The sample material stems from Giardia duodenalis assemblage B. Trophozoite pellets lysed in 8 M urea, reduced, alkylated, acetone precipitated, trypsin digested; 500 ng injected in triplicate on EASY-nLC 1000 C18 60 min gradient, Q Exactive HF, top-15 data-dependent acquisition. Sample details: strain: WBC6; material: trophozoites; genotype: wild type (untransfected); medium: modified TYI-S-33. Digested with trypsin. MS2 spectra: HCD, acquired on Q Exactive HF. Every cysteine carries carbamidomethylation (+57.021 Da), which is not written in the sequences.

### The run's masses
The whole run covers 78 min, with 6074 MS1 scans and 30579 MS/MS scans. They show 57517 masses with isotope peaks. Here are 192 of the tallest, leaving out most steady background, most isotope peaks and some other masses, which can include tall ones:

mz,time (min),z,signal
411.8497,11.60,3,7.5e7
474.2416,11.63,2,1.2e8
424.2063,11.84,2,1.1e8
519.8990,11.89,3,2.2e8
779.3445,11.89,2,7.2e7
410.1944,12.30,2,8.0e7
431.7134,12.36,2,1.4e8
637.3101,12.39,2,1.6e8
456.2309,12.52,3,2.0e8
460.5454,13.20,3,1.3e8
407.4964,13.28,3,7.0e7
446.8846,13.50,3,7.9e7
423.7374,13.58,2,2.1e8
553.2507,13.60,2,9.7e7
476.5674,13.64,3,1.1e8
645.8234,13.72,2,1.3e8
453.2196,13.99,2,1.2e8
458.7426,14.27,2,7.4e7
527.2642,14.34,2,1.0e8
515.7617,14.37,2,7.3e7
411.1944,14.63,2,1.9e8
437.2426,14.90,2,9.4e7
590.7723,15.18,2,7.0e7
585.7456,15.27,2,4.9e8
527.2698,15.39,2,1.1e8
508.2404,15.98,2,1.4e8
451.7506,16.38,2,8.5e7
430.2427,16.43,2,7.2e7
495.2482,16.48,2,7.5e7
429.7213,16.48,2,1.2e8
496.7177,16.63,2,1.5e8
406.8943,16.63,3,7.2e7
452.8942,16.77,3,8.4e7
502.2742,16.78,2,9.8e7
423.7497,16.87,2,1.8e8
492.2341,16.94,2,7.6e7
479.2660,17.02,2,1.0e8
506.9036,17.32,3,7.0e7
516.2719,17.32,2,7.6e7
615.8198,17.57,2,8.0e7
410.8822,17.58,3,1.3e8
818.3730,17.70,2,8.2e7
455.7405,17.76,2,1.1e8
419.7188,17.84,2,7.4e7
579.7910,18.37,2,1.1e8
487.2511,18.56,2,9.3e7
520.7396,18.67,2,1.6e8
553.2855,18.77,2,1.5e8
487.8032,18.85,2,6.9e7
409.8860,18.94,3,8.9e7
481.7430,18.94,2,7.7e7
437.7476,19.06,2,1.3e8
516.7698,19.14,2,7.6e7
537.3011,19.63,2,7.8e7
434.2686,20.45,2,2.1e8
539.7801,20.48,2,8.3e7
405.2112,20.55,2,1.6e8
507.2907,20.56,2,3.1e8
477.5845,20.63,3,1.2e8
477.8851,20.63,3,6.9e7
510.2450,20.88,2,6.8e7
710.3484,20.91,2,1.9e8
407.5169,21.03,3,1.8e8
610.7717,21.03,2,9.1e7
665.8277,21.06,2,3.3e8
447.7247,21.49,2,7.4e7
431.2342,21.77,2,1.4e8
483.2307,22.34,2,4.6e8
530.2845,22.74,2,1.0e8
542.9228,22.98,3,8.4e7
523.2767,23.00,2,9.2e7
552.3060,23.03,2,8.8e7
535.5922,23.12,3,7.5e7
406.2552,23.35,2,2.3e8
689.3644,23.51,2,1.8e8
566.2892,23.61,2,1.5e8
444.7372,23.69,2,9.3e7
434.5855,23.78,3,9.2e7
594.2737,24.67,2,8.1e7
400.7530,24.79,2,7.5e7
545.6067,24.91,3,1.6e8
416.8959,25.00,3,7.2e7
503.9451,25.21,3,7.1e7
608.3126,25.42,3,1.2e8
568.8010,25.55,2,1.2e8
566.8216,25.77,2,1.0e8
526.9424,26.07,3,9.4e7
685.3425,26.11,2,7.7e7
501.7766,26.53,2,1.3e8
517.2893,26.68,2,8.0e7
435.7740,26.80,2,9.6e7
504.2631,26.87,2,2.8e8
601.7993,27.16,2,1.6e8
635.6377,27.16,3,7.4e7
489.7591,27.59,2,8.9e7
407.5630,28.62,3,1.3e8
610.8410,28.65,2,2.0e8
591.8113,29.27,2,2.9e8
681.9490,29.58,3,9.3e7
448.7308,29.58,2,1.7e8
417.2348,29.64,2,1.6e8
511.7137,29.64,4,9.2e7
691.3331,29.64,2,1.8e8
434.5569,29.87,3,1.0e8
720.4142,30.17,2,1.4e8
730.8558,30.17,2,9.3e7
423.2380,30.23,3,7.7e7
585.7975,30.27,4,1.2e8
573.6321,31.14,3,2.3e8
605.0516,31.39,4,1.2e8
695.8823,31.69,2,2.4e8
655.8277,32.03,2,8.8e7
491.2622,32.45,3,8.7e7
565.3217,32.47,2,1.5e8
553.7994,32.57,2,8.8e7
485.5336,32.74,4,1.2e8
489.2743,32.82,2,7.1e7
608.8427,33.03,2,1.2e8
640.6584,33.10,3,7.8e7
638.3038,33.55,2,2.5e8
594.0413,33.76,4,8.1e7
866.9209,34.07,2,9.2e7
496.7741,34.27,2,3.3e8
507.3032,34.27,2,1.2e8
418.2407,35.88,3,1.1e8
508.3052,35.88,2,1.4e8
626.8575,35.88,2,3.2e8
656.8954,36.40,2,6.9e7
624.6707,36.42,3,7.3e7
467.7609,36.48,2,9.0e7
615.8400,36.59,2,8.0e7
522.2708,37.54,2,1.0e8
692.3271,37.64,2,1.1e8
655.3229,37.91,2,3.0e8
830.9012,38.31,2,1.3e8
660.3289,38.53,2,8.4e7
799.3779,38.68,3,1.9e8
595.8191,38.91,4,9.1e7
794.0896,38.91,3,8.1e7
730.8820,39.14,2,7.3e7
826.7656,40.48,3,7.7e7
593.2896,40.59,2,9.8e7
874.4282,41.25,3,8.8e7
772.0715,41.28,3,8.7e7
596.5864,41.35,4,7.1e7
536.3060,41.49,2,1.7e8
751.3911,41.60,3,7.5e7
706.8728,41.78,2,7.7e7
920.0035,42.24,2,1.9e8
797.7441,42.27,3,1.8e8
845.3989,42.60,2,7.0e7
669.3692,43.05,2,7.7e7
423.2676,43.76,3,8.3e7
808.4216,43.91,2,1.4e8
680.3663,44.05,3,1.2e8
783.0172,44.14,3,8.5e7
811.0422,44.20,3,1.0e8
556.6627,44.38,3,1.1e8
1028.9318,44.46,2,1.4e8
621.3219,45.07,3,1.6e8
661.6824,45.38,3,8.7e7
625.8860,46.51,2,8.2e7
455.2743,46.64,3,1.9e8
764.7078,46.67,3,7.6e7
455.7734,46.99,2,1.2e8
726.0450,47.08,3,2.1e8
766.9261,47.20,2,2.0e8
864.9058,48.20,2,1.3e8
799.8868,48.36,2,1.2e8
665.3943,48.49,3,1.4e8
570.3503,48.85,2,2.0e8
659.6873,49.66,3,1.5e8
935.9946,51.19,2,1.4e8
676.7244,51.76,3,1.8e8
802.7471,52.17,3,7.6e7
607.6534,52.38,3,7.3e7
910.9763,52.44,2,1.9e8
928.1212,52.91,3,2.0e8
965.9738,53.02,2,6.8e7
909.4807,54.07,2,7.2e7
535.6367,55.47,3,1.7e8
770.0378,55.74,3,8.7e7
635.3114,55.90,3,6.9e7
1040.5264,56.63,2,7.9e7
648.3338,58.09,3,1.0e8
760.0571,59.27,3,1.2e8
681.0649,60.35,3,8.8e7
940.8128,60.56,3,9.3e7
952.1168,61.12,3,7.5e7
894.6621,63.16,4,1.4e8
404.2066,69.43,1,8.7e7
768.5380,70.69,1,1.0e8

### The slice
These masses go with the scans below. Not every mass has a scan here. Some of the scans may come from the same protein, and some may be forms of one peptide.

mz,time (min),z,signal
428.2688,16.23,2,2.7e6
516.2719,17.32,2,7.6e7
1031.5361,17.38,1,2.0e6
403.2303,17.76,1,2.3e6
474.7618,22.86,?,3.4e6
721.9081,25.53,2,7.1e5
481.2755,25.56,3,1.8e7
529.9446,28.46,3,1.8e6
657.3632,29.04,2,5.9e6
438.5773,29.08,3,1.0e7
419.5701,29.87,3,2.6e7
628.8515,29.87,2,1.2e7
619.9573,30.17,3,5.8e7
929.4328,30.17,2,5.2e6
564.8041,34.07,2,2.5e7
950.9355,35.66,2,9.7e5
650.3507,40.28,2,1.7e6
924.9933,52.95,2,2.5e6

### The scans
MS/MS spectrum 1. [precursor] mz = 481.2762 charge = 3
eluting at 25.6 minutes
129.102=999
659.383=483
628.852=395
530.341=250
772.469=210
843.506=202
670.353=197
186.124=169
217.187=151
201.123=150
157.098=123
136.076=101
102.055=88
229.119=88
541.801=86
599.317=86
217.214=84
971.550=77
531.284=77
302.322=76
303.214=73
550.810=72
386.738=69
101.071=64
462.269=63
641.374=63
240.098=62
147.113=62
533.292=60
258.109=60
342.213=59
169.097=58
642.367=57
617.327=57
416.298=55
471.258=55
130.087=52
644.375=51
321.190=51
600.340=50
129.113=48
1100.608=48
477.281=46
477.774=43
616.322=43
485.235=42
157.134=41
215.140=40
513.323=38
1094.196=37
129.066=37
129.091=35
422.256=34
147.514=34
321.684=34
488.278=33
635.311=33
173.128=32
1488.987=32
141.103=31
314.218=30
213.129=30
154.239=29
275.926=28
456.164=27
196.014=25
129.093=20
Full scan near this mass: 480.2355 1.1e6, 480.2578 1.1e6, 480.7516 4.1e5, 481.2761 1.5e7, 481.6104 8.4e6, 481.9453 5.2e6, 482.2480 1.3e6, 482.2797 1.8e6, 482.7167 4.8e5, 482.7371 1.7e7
Candidate: GKGVEQALENIRK 99%
Labelled peaks: 101.071 Q immonium, 102.055 E immonium, 129.102 y1-H2O, 129.113 R immonium, 130.087 y1-NH3, 147.113 y1, 157.098 int GV, 169.097 b2-NH3, 186.124 b2, 201.123 int VE-CO, 229.119 int VE, 240.098 int EQ-H2O, 258.109 int EQ, 303.214 y2, 314.218 a4, 321.190 y5-H2O++, 321.684 y5-NH3++, 342.213 b4, 386.738 y6++, 416.298 y3, 422.256 y7++, 462.269 y12+++, 471.258 b5, 477.281 y8-H2O++, 477.774 y8-NH3++, 530.341 y4, 541.801 y9-H2O++, 550.810 y9++, 599.317 b6, 600.340 y10++, 628.852 y11++, 641.374 y5-H2O, 659.383 y5, 670.353 b7, 772.469 y6, 843.506 y7, 1100.608 y9

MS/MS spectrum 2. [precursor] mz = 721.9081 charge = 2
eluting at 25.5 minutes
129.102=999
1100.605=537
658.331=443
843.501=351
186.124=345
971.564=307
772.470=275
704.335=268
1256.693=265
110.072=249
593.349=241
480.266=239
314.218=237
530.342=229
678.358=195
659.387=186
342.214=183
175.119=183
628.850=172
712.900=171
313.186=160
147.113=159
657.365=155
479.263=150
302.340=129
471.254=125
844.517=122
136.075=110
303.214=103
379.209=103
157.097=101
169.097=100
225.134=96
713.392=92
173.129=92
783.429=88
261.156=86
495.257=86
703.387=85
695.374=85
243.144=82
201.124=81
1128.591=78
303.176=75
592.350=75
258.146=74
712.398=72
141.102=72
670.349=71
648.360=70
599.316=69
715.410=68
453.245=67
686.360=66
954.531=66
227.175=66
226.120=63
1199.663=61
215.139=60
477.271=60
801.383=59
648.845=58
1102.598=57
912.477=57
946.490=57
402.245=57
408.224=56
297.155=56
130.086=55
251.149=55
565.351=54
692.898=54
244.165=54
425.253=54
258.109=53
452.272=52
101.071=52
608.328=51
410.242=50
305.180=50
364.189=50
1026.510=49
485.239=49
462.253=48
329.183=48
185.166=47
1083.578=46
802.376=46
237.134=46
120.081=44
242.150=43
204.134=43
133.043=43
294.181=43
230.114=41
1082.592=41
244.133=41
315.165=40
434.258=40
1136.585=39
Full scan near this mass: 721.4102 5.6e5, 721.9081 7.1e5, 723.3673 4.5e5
Candidate: GKGVEQALENIRK isolated at M+1 99%
Labelled peaks: 101.071 Q immonium, 129.102 y1-H2O, 130.086 y1-NH3, 147.113 y1, 157.097 int GV, 169.097 b2-NH3, 186.124 b2, 225.134 b3-H2O, 226.120 b3-NH3, 230.114 int EQ-CO, 243.144 b3, 258.109 int EQ, 303.214 y2, 313.186 int QAL, 314.218 a4, 342.214 b4, 453.245 b5-H2O, 471.254 b5, 477.271 y8-H2O++, 530.342 y4, 599.316 b6, 628.850 y11++, 648.360 b12++, 659.387 y5, 670.349 b7, 692.898 y12++, 712.398 prec-H2O++, 712.900 prec-NH3++, 772.470 y6, 783.429 b8, 843.501 y7, 912.477 b9, 954.531 y8-NH3, 971.564 y8, 1026.510 b10, 1082.592 y9-H2O, 1083.578 y9-NH3, 1100.605 y9, 1199.663 y10, 1256.693 y11

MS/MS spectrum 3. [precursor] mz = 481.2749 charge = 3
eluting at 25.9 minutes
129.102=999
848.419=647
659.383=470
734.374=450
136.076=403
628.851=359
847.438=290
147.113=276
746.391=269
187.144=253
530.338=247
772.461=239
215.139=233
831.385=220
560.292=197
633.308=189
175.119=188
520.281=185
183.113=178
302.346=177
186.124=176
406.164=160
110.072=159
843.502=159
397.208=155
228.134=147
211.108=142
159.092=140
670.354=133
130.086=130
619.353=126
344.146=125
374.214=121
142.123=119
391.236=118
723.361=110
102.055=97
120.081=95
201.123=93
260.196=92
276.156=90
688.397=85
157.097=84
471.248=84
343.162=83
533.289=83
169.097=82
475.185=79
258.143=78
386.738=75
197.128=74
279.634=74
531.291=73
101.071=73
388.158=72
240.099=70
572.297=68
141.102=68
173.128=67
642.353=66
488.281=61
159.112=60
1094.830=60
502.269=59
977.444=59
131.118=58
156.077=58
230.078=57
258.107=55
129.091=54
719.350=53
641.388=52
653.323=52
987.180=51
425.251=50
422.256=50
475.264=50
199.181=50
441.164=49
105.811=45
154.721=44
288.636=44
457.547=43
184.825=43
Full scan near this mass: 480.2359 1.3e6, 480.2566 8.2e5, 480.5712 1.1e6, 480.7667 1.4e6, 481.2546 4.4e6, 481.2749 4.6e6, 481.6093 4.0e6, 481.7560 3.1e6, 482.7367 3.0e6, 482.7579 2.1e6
The same precursor as scan 1 and at about the same time. The peaks in common include that scan's y1, y4, y5, y6, y6++, y7, y7++ and y11++.
Candidate: GKGVEQALENIRK 99%
Labelled peaks: 101.071 Q immonium, 102.055 E immonium, 129.102 y1-H2O, 130.086 y1-NH3, 147.113 y1, 169.097 b2-NH3, 186.124 b2, 386.738 y6++, 422.256 y7++, 471.248 b5, 475.264 prec-H2O+++, 530.338 y4, 628.851 y11++, 642.353 y5-NH3, 653.323 b7-NH3, 659.383 y5, 670.354 b7, 772.461 y6, 843.502 y7
Probable second peptide in the scan: LNDVEMIK/2 at m/z 481.26, with 228.134 b2, 260.196 y2, 343.162 b3, 391.236 y3, 520.281 y4, 734.374 y6, 848.419 y7

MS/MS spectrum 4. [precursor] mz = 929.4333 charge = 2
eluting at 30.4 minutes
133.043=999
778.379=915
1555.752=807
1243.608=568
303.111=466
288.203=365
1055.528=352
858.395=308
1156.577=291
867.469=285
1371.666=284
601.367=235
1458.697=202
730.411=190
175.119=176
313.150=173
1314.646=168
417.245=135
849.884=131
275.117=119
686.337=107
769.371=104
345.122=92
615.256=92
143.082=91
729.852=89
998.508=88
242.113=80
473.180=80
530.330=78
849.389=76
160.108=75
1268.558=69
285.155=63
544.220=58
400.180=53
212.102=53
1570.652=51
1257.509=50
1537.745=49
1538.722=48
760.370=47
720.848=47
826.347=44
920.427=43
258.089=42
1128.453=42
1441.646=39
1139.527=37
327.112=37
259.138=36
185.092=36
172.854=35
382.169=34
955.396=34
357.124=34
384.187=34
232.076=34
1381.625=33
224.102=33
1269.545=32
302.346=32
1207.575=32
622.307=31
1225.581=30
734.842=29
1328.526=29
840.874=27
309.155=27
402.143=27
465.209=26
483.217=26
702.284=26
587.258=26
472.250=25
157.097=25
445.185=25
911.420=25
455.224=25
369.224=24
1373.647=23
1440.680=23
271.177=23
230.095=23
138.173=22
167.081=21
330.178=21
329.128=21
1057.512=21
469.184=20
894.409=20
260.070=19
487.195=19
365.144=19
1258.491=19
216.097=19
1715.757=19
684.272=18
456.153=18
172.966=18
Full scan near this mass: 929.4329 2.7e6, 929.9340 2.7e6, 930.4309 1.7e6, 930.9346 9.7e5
Candidate: AACPSGASTGMHEALELR 99%
Labelled peaks: 133.043 C(cam) immonium, 143.082 b2, 157.097 int PS-CO, 167.081 int PS-H2O, 175.119 y1, 185.092 int PS, 216.097 int SGA, 224.102 int PSG-H2O, 230.095 int CP-CO, 232.076 int AC, 242.113 int PSG, 258.089 int CP, 271.177 y2-NH3, 275.117 a3, 288.203 y2, 303.111 b3, 313.150 int PSGA, 327.112 int CPS-H2O, 329.128 int ACP, 345.122 int CPS, 400.180 int PSGAS, 402.143 int CPSG, 417.245 y3, 469.184 b5-H2O, 487.195 b5, 530.330 y4, 544.220 b6, 587.258 a7, 601.367 y5, 615.256 b7, 622.307 y11++, 684.272 b8-H2O, 686.337 y13++, 702.284 b8, 720.848 y14-H2O++, 729.852 y14++, 730.411 y6, 769.371 y15-H2O++, 778.379 y15++, 849.389 y16-H2O++, 849.884 y16-NH3++, 858.395 y16++, 867.469 y7, 920.427 prec-H2O++, 998.508 y8, 1055.528 y9, 1128.453 b12, 1156.577 y10, 1243.608 y11, 1314.646 y12, 1328.526 b14, 1371.666 y13, 1440.680 y14-H2O, 1458.697 y14, 1537.745 y15-H2O, 1538.722 y15-NH3, 1555.752 y15, 1570.652 b16

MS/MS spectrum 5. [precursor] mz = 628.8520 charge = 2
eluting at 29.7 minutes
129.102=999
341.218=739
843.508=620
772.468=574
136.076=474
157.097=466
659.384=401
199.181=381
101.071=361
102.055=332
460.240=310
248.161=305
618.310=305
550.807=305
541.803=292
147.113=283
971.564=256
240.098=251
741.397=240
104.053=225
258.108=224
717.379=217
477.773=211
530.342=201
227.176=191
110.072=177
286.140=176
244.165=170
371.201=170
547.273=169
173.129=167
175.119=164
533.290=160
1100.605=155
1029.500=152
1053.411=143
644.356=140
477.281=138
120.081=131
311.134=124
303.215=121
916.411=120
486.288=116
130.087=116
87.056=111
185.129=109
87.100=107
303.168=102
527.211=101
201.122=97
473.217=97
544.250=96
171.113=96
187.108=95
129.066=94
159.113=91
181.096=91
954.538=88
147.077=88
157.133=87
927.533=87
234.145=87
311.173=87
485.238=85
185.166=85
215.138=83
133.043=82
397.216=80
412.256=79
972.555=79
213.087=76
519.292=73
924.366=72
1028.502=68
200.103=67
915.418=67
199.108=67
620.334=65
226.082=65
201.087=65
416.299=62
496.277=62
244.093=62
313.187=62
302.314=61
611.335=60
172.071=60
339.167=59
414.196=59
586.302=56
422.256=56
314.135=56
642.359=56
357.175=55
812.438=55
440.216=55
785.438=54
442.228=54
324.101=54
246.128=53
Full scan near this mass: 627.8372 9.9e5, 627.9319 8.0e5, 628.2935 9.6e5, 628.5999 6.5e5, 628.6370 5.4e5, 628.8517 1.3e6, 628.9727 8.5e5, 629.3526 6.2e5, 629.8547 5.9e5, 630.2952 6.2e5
Compared with scan 3, the neutral mass is about 185.11 Da lighter. The peaks in common include that scan's y1, y4, y5, y6, y7 and y7++. Moved by the same mass: scan 3's b5 to 286.140 (b3 here), b7 to 485.238 (b5 here).
Candidate: GVEQALENIRK 99%
Labelled peaks: 87.056 N immonium, 101.071 Q immonium, 102.055 E immonium, 129.102 a2, 130.087 y1-NH3, 147.113 y1, 157.097 b2, 286.140 b3, 303.215 y2, 339.167 int VEQ-H2O, 357.175 int VEQ, 414.196 b4, 416.299 y3, 422.256 y7++, 442.228 int EQAL, 477.281 y8-H2O++, 477.773 y8-NH3++, 485.238 b5, 486.288 y8++, 530.342 y4, 541.803 y9-H2O++, 550.807 y9++, 620.334 prec-NH3++, 642.359 y5-NH3, 659.384 y5, 772.468 y6, 843.508 y7, 954.538 y8-NH3, 971.564 y8, 1100.605 y9
Probable second peptide in the scan: IAQCIAENGDAPTMAPPK/3 at m/z 628.64, with 185.129 b2, 244.165 y2, 313.187 b3, 341.218 y3, 412.256 y4, 473.217 b4, 586.302 b5, 741.397 y7, 812.438 y8

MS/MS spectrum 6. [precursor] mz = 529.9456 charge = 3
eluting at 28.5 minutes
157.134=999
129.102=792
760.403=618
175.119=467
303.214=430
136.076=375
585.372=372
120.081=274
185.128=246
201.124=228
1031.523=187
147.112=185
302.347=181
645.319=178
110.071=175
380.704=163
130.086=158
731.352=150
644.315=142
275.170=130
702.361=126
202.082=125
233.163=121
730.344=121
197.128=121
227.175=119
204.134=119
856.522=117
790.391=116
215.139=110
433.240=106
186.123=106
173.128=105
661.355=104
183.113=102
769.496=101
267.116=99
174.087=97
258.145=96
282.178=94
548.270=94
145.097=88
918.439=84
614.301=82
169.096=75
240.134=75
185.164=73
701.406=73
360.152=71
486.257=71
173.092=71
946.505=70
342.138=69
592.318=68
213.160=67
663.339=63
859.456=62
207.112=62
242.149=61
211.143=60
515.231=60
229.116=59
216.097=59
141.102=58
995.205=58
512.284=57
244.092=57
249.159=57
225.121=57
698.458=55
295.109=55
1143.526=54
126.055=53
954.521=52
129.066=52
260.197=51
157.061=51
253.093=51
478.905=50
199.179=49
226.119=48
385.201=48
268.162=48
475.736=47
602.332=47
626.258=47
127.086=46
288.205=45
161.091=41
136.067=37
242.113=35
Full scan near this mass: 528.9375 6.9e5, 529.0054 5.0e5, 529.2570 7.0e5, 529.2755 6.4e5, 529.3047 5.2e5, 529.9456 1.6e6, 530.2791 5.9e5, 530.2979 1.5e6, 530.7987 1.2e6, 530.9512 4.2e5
Candidate: AIDEKLQELDGTAGK 99%
Labelled peaks: 129.102 y1-H2O, 130.086 y1-NH3, 147.112 y1, 157.134 a2, 185.128 b2, 186.123 y2-H2O, 204.134 y2, 258.145 y3-NH3, 275.170 y3, 433.240 y5, 486.257 int IDEK, 548.270 y6, 644.315 y7-NH3, 661.355 y7, 702.361 y13++, 790.391 y8, 918.439 y9, 1031.523 y10

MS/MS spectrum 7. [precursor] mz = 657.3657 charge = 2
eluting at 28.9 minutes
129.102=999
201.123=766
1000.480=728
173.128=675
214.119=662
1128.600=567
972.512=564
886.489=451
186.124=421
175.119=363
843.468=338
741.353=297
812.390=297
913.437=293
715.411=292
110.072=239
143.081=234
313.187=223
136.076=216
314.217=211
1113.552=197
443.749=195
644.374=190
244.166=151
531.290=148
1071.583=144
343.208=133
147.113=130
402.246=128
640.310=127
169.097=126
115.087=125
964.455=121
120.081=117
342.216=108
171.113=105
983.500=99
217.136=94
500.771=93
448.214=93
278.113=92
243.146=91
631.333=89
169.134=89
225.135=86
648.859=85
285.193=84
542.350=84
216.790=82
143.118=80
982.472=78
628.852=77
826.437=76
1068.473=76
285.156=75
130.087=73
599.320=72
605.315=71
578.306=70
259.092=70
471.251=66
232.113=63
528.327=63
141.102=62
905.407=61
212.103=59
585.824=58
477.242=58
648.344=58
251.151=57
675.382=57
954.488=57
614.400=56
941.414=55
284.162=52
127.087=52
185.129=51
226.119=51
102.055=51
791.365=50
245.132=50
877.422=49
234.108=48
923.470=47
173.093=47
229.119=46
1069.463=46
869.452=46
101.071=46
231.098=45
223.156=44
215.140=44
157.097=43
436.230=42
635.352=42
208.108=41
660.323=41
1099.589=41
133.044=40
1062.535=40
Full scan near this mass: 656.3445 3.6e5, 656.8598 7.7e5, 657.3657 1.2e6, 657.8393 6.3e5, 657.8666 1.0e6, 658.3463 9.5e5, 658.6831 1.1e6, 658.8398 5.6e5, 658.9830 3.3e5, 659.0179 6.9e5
Against scan 3, the neutral mass is about 128.09 Da lighter. The peaks in common include scan 3's b2. Moved by the same mass: scan 3's y4 to 402.246 (y3 here), y5 to 531.290 (y4 here), y6 to 644.374 (y5 here), y7 to 715.411 (y6 here).
Candidate: GKGVEQALENIR 90%
Labelled peaks: 101.071 Q immonium, 102.055 E immonium, 169.097 b2-NH3, 175.119 y1, 186.124 b2, 225.135 b3-H2O, 226.119 b3-NH3, 243.146 b3, 285.193 int KGV, 313.187 int QAL, 314.217 a4, 342.216 b4, 402.246 y3, 531.290 y4, 599.320 b6, 628.852 y11++, 644.374 y5, 715.411 y6, 826.437 y7-NH3, 843.468 y7, 972.512 y8, 1071.583 y9, 1128.600 y10
Probable second peptide in the scan: SLLSTATYNSTR/2 at m/z 657.34, with 201.123 b2, 477.242 y4, 640.310 y5, 741.353 y6, 812.390 y7, 913.437 y8, 1113.552 y10

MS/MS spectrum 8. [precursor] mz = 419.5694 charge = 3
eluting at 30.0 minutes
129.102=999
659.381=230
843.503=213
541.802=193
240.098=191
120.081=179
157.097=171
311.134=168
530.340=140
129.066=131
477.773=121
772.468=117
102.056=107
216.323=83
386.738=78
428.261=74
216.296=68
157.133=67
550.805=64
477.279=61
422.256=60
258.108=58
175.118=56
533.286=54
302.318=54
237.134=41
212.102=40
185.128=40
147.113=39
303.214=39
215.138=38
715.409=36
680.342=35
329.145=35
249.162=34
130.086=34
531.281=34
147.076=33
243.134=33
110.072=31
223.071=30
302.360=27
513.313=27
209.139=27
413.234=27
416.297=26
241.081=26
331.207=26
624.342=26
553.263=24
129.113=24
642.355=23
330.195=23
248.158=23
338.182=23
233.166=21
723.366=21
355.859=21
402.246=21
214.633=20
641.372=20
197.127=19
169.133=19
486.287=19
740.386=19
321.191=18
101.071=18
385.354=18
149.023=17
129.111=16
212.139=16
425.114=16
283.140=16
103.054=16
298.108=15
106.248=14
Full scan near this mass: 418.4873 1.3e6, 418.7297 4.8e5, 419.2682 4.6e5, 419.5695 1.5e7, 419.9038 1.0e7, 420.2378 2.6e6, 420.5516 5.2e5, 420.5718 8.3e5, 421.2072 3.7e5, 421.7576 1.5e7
Same neutral mass as scan 5, in a different charge state and at about the same time. Shared peaks include scan 5's y3, y4, y5, y6, y7, y7++, y8++ and y9++.
Candidate: GVEQALENIRK 99%
Labelled peaks: 101.071 Q immonium, 102.056 E immonium, 129.102 a2, 129.113 R immonium, 130.086 y1-NH3, 147.113 y1, 157.097 b2, 157.133 int AL-CO, 185.128 int AL, 215.138 int LE-CO, 240.098 int EQ-H2O, 243.134 int LE, 258.108 int EQ, 303.214 y2, 311.134 int EQA-H2O, 321.191 y5-H2O++, 329.145 int EQA, 330.195 y5++, 386.738 y6++, 416.297 y3, 422.256 y7++, 477.279 y8-H2O++, 477.773 y8-NH3++, 486.287 y8++, 513.313 y4-NH3, 530.340 y4, 541.802 y9-H2O++, 550.805 y9++, 641.372 y5-H2O, 642.355 y5-NH3, 659.381 y5, 772.468 y6, 843.503 y7

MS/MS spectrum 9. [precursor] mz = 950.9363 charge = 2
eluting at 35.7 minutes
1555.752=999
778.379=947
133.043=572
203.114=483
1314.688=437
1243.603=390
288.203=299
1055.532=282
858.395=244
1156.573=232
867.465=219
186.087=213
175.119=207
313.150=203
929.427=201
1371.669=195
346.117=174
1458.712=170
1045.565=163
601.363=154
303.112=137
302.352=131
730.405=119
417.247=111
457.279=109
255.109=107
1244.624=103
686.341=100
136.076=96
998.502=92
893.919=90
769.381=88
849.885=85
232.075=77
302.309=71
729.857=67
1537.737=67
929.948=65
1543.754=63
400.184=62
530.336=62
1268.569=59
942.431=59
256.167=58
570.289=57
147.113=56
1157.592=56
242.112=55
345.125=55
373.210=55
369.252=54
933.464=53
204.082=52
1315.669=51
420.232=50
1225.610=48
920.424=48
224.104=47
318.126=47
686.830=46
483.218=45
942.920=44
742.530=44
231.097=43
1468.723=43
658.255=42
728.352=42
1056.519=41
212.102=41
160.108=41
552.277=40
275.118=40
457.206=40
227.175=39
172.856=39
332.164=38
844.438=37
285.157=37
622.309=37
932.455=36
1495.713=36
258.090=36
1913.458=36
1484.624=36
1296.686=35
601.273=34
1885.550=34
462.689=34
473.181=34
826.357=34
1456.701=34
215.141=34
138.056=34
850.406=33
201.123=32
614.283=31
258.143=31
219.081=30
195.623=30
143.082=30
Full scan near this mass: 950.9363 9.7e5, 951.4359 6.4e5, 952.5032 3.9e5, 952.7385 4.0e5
Compared with scan 4, the neutral mass is about 43.01 Da heavier. Shared peaks include scan 4's y11++, y13, y13++, y14, y14++, y15, y15++ and y16++. Moved by the same mass: that scan's b2 to 186.087, b3 to 346.117, b7 to 658.255.
Candidate: (+43.01)-AACPSGASTGMHEALELR 85%
Labelled peaks: 133.043 C(cam) immonium, 175.119 y1, 186.087 b2, 204.082 int AC-CO, 224.104 int PSG-H2O, 232.075 int AC, 242.112 int PSG, 258.090 int CP, 288.203 y2, 313.150 int PSGA, 318.126 a3, 345.125 int CPS, 346.117 b3, 400.184 int PSGAS, 417.247 y3, 530.336 y4, 570.289 y10-NH3++, 601.363 y5, 622.309 y11++, 658.255 b7, 686.341 y13++, 729.857 y14++, 730.405 y6, 769.381 y15-H2O++, 778.379 y15++, 849.885 y16-NH3++, 858.395 y16++, 867.465 y7, 893.919 y17++, 942.431 prec-NH3++, 998.502 y8, 1055.532 y9, 1156.573 y10, 1225.610 y11-H2O, 1243.603 y11, 1371.669 y13, 1458.712 y14, 1484.624 b15, 1537.737 y15-H2O, 1555.752 y15

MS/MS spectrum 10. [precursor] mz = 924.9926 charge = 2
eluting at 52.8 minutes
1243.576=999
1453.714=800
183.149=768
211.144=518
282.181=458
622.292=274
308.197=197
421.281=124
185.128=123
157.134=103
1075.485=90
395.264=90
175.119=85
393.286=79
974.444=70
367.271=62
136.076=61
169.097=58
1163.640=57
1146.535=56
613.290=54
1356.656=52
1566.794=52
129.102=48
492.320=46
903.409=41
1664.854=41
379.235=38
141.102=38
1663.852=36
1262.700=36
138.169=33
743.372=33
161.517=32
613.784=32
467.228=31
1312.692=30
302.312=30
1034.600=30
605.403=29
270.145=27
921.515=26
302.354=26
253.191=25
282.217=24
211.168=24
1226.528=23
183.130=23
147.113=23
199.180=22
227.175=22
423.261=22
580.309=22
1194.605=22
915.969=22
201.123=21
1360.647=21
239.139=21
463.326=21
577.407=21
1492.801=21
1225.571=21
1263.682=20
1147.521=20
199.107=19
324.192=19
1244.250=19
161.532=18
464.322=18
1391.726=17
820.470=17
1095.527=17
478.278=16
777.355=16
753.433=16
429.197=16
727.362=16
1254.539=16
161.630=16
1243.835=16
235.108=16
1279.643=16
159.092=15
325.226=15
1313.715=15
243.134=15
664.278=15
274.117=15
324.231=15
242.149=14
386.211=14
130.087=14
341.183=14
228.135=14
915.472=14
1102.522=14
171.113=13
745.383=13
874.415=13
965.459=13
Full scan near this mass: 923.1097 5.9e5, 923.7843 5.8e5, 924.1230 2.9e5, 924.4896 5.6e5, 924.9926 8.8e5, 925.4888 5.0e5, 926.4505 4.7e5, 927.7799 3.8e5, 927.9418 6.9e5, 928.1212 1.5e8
Candidate: ALPLPIPATACYLYER isolated at M+1 90%
Labelled peaks: 136.076 Y immonium, 141.102 int PA-CO, 157.134 a2, 169.097 int PA, 175.119 y1, 183.149 int LP-CO, 185.128 b2, 211.144 int LP, 270.145 int PAT, 282.181 b3, 308.197 int PLP, 324.231 int LPL, 341.183 int PATA, 367.271 a4, 379.235 int PIPA, 395.264 b4, 421.281 int LPLP, 464.322 a5, 467.228 y3, 492.320 b5, 577.407 a6, 580.309 y4, 605.403 b6, 613.290 y10-H2O++, 613.784 y10-NH3++, 622.292 y10++, 664.278 int PATACY, 727.362 y12++, 743.372 y5, 903.409 y6, 915.969 prec-NH3++, 974.444 y7, 1075.485 y8, 1146.535 y9, 1225.571 y10-H2O, 1243.576 y10, 1356.656 y11, 1453.714 y12, 1566.794 y13, 1663.852 y14, 1664.854 y14 isotope

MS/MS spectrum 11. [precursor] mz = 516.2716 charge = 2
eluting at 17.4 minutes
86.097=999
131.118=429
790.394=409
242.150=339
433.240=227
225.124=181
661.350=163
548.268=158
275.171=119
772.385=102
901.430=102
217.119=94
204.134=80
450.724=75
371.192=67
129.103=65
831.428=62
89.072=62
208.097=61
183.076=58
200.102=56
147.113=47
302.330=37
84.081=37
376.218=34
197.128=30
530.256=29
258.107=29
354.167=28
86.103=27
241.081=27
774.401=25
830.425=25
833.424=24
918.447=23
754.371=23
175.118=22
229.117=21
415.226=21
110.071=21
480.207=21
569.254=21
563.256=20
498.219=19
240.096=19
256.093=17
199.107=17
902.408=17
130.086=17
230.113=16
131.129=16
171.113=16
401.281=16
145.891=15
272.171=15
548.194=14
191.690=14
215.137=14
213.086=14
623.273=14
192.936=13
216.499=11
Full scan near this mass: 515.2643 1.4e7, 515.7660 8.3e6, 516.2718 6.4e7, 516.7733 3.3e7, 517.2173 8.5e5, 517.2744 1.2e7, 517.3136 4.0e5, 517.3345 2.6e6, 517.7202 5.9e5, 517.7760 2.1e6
Compared with scan 6, the neutral mass is about 556.29 Da lighter. The peaks in common include that scan's y1, y2, y3, y5, y6, y7, y8 and y9.
Candidate: LQELDGTAGK 99%
Labelled peaks: 84.081 K-NH3 immonium, 86.097 L/I immonium, 129.103 y1-H2O, 130.086 y1-NH3, 147.113 y1, 204.134 y2, 225.124 b2-NH3, 229.117 int LD, 230.113 int GTA, 240.096 int QE-H2O, 242.150 b2, 258.107 int QE, 275.171 y3, 354.167 b3-NH3, 371.192 b3, 376.218 y4, 415.226 y5-H2O, 433.240 y5, 450.724 y9-H2O++, 530.256 y6-H2O, 548.268 y6, 661.350 y7, 772.385 y8-H2O, 790.394 y8, 901.430 y9-NH3, 918.447 y9

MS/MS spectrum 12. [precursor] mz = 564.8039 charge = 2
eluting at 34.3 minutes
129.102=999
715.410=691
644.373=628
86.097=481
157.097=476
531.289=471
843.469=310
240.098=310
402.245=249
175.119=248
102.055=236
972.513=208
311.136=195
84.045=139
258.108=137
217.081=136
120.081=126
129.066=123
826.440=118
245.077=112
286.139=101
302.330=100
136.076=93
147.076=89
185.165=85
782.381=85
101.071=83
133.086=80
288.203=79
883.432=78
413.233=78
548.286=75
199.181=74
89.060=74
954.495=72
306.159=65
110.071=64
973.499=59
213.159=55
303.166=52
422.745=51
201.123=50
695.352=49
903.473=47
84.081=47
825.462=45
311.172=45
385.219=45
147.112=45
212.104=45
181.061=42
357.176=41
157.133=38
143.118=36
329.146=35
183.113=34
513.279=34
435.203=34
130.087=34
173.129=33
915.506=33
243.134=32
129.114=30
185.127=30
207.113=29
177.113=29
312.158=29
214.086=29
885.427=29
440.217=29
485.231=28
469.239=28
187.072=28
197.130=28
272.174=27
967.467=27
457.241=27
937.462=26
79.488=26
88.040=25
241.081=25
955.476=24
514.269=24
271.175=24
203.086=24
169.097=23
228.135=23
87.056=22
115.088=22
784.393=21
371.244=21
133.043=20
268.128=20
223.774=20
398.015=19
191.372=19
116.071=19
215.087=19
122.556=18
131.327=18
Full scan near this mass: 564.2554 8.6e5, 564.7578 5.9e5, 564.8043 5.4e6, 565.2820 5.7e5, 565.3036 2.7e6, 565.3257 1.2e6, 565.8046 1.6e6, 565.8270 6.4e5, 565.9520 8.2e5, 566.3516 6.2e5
Compared with scan 8, the neutral mass is about 128.09 Da lighter. Recurring here: that scan's b2. Shifted by that mass: scan 8's y2 to 175.119 (y1 here), y3 to 288.203 (y2 here), y4 to 402.245 (y3 here), y5 to 531.289 (y4 here), y6 to 644.373 (y5 here).
Candidate: GVEQALENIR 99%
Labelled peaks: 84.045 E-H2O immonium, 86.097 L/I immonium, 87.056 N immonium, 101.071 Q immonium, 102.055 E immonium, 129.102 a2, 129.114 R immonium, 157.097 b2, 157.133 int AL-CO, 175.119 y1, 185.127 int AL, 228.135 int NI, 240.098 int EQ-H2O, 243.134 int LE, 258.108 int EQ, 268.128 b3-H2O, 271.175 y2-NH3, 286.139 b3, 288.203 y2, 311.136 int EQA-H2O, 329.146 int EQA, 357.176 int VEQ, 385.219 y3-NH3, 402.245 y3, 413.233 y7-H2O++, 457.241 a5, 485.231 b5, 513.279 y4-H2O, 531.289 y4, 644.373 y5, 715.410 y6, 825.462 y7-H2O, 826.440 y7-NH3, 843.469 y7, 937.462 b9-NH3, 954.495 b9, 955.476 y8-NH3, 972.513 y8

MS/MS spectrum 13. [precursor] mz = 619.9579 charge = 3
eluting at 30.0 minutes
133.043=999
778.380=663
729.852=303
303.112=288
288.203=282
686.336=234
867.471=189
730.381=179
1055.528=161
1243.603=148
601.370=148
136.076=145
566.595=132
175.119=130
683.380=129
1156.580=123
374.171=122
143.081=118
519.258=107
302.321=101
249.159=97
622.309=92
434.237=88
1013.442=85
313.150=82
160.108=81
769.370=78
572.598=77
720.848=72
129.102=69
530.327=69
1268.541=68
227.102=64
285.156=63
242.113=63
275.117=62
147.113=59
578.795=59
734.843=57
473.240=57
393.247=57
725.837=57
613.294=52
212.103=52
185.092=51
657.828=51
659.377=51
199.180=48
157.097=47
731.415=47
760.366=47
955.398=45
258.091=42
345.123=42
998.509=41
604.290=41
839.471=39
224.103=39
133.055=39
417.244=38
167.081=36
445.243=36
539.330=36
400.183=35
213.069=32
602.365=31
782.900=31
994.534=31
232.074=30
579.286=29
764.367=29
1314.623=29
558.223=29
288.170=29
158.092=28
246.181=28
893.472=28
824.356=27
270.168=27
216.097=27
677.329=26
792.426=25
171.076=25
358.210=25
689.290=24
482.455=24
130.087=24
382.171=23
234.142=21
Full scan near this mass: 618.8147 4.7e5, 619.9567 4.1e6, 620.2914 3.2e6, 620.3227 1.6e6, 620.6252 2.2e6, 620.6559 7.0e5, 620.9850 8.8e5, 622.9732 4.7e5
Same neutral mass as scan 4, at another charge and at about the same time. The peaks in common include scan 4's y8, y9, y10, y11, y11++, y13++, y14++ and y15++.
Candidate: AACPSGASTGMHEALELR 99%
Labelled peaks: 133.043 C(cam) immonium, 143.081 b2, 157.097 int PS-CO, 158.092 y1-NH3, 167.081 int PS-H2O, 175.119 y1, 185.092 int PS, 216.097 int SGA, 224.103 int PSG-H2O, 232.074 int AC, 242.113 int PSG, 258.091 int CP, 275.117 a3, 288.203 y2, 303.112 b3, 313.150 int PSGA, 345.123 int CPS, 400.183 int PSGAS, 417.244 y3, 434.237 y7++, 519.258 y9-H2O++, 530.327 y4, 572.598 y16+++, 578.795 y10++, 601.370 y5, 613.294 y11-H2O++, 622.309 y11++, 657.828 y12++, 677.329 y13-H2O++, 686.336 y13++, 720.848 y14-H2O++, 729.852 y14++, 769.370 y15-H2O++, 778.380 y15++, 867.471 y7, 998.509 y8, 1055.528 y9, 1156.580 y10, 1243.603 y11
Probable second peptide in the scan: NHNGVELAGQGVGSPLPGR/3 at m/z 620.32, with 539.330 y5, 683.380 y7, 764.367 b7, 839.471 y9

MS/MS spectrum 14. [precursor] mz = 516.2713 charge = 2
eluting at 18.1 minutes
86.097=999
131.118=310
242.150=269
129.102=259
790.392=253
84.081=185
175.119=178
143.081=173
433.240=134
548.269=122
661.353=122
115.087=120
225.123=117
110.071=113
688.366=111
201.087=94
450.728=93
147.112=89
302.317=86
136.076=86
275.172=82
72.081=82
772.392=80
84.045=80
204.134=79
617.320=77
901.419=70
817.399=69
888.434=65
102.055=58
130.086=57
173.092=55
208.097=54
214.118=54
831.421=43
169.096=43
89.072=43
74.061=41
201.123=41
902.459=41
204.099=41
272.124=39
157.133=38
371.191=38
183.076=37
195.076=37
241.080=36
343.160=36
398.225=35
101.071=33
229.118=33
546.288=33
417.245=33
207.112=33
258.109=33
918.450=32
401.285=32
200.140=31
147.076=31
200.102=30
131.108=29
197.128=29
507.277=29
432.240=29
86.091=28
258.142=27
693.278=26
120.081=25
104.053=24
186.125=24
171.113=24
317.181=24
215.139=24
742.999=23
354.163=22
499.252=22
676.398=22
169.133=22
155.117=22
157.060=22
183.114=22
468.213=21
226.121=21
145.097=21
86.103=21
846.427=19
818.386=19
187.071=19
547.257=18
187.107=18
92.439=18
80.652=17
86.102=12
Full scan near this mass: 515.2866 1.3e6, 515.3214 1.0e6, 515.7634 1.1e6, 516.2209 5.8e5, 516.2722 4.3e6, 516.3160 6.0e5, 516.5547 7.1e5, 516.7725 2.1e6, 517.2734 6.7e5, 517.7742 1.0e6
The same precursor as scan 11. Recurring here: scan 11's y1, y2, y3, y5, y6, y7, y8 and y9.
Candidate: LQELDGTAGK 99%
Labelled peaks: 74.061 T immonium, 84.045 E-H2O immonium, 84.081 K-NH3 immonium, 86.097 L/I immonium, 101.071 Q immonium, 102.055 E immonium, 129.102 y1-H2O, 130.086 y1-NH3, 145.097 int TA-CO, 147.112 y1, 173.092 int TA, 186.125 y2-H2O, 187.107 y2-NH3, 201.123 int LD-CO, 204.134 y2, 225.123 b2-NH3, 229.118 int LD, 242.150 b2, 258.109 int QE, 258.142 y3-NH3, 275.172 y3, 354.163 b3-NH3, 371.191 b3, 433.240 y5, 450.728 y9-H2O++, 548.269 y6, 661.353 y7, 790.392 y8, 901.419 y9-NH3, 918.450 y9

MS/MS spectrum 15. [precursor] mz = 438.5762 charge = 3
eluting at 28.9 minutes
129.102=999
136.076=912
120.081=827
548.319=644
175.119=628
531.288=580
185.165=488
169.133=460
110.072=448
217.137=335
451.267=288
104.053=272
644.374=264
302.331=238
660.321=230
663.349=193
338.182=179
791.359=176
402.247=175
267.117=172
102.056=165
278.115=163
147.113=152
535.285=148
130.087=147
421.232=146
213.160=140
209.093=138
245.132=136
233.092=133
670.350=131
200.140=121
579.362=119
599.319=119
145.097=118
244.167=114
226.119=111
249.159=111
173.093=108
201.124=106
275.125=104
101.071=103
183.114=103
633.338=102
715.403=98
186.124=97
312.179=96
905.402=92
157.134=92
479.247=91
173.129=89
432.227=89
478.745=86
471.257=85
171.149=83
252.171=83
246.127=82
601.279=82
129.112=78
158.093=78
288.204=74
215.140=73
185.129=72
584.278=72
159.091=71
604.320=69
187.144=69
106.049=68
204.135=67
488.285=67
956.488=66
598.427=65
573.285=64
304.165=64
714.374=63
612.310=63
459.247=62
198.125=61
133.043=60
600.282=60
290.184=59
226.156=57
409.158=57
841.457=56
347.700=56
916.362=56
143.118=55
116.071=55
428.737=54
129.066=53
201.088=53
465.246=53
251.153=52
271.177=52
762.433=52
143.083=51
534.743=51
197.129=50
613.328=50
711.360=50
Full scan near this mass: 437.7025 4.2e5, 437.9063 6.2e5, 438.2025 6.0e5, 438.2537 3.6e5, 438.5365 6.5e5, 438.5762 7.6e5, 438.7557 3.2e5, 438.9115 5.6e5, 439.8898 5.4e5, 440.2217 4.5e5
Same neutral mass as scan 7, in a different charge state and at about the same time. The peaks in common include scan 7's b2, b6, y1, y3, y4, y5 and y6.
Candidate: GKGVEQALENIR 99%
Labelled peaks: 101.071 Q immonium, 102.056 E immonium, 129.112 R immonium, 158.093 y1-NH3, 175.119 y1, 186.124 b2, 226.119 b3-NH3, 271.177 y2-NH3, 288.204 y2, 402.247 y3, 471.257 b5, 531.288 y4, 599.319 b6, 644.374 y5, 670.350 b7, 715.403 y6

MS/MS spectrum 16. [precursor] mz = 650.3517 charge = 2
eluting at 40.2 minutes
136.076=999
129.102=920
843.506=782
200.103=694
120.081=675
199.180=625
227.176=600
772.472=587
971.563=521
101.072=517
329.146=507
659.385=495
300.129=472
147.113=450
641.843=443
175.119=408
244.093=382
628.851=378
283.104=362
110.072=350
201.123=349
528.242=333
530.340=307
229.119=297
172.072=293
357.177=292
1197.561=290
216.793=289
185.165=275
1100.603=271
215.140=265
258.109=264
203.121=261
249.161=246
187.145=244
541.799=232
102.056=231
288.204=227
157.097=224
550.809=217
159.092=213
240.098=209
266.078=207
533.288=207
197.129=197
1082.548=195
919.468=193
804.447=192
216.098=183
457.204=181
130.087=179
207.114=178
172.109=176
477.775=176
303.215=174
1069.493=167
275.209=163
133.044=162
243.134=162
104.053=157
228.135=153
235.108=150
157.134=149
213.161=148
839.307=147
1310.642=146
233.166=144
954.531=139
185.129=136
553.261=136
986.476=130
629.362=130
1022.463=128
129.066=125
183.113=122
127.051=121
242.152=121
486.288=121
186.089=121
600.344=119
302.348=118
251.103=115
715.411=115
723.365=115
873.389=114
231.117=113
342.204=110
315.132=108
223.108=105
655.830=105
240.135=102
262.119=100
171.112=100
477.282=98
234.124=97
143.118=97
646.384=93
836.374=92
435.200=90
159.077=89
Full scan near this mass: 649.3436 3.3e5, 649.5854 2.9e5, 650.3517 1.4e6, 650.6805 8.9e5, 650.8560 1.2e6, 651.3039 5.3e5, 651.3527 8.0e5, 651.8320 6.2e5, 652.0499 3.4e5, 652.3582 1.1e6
Relative to scan 5, the neutral mass is about 43.00 Da heavier. Recurring here: scan 5's y4, y5, y6, y7, y8, y8++, y9 and y9++. Moved by the same mass: scan 5's b2 to 200.103, b3 to 329.146, b4 to 457.204, b5 to 528.242.
Candidate: (+43.01)-GVEQALENIRK 90%
Labelled peaks: 101.072 Q immonium, 102.056 E immonium, 129.102 y1-H2O, 130.087 y1-NH3, 147.113 y1, 172.109 a2, 200.103 b2, 303.215 y2, 329.146 b3, 357.177 int VEQ, 457.204 b4, 477.282 y8-H2O++, 477.775 y8-NH3++, 486.288 y8++, 528.242 b5, 530.340 y4, 541.799 y9-H2O++, 550.809 y9++, 600.344 y10++, 641.843 prec-NH3++, 659.385 y5, 772.472 y6, 843.506 y7, 954.531 y8-NH3, 971.563 y8, 1100.603 y9

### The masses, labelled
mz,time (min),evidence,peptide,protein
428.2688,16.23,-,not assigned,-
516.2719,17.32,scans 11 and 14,LQELDGTAGK,phosphopyruvate hydratase (A0A132P053)
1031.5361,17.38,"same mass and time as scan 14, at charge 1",LQELDGTAGK,phosphopyruvate hydratase (A0A132P053)
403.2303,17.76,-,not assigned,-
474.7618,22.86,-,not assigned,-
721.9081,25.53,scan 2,GKGVEQALENIRK isolated at M+1,phosphopyruvate hydratase (A0A132P053)
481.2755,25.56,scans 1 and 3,GKGVEQALENIRK,phosphopyruvate hydratase (A0A132P053)
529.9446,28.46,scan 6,AIDEKLQELDGTAGK,phosphopyruvate hydratase (A0A132P053)
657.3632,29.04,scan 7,GKGVEQALENIR,phosphopyruvate hydratase (A0A132P053)
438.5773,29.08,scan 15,GKGVEQALENIR,phosphopyruvate hydratase (A0A132P053)
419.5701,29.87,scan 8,GVEQALENIRK,phosphopyruvate hydratase (A0A132P053)
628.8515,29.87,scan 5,GVEQALENIRK,phosphopyruvate hydratase (A0A132P053)
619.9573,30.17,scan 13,AACPSGASTGMHEALELR,phosphopyruvate hydratase (A0A132P053)
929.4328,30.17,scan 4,AACPSGASTGMHEALELR,phosphopyruvate hydratase (A0A132P053)
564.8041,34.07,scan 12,GVEQALENIR,phosphopyruvate hydratase (A0A132P053)
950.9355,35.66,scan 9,(+43.01)-AACPSGASTGMHEALELR,phosphopyruvate hydratase (A0A132P053)
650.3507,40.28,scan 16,(+43.01)-GVEQALENIRK,phosphopyruvate hydratase (A0A132P053)
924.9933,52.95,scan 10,ALPLPIPATACYLYER isolated at M+1,-

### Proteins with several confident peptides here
- Scans 1, 2, 3, 4, 5, 6, 7, 8, 9, 11, 12, 13, 14, 15 and 16: 7 peptides of phosphopyruvate hydratase (QR46_0277, A0A132P053). These scans cover residues 37-54, 63-75 and 91-105 of its 445 residues.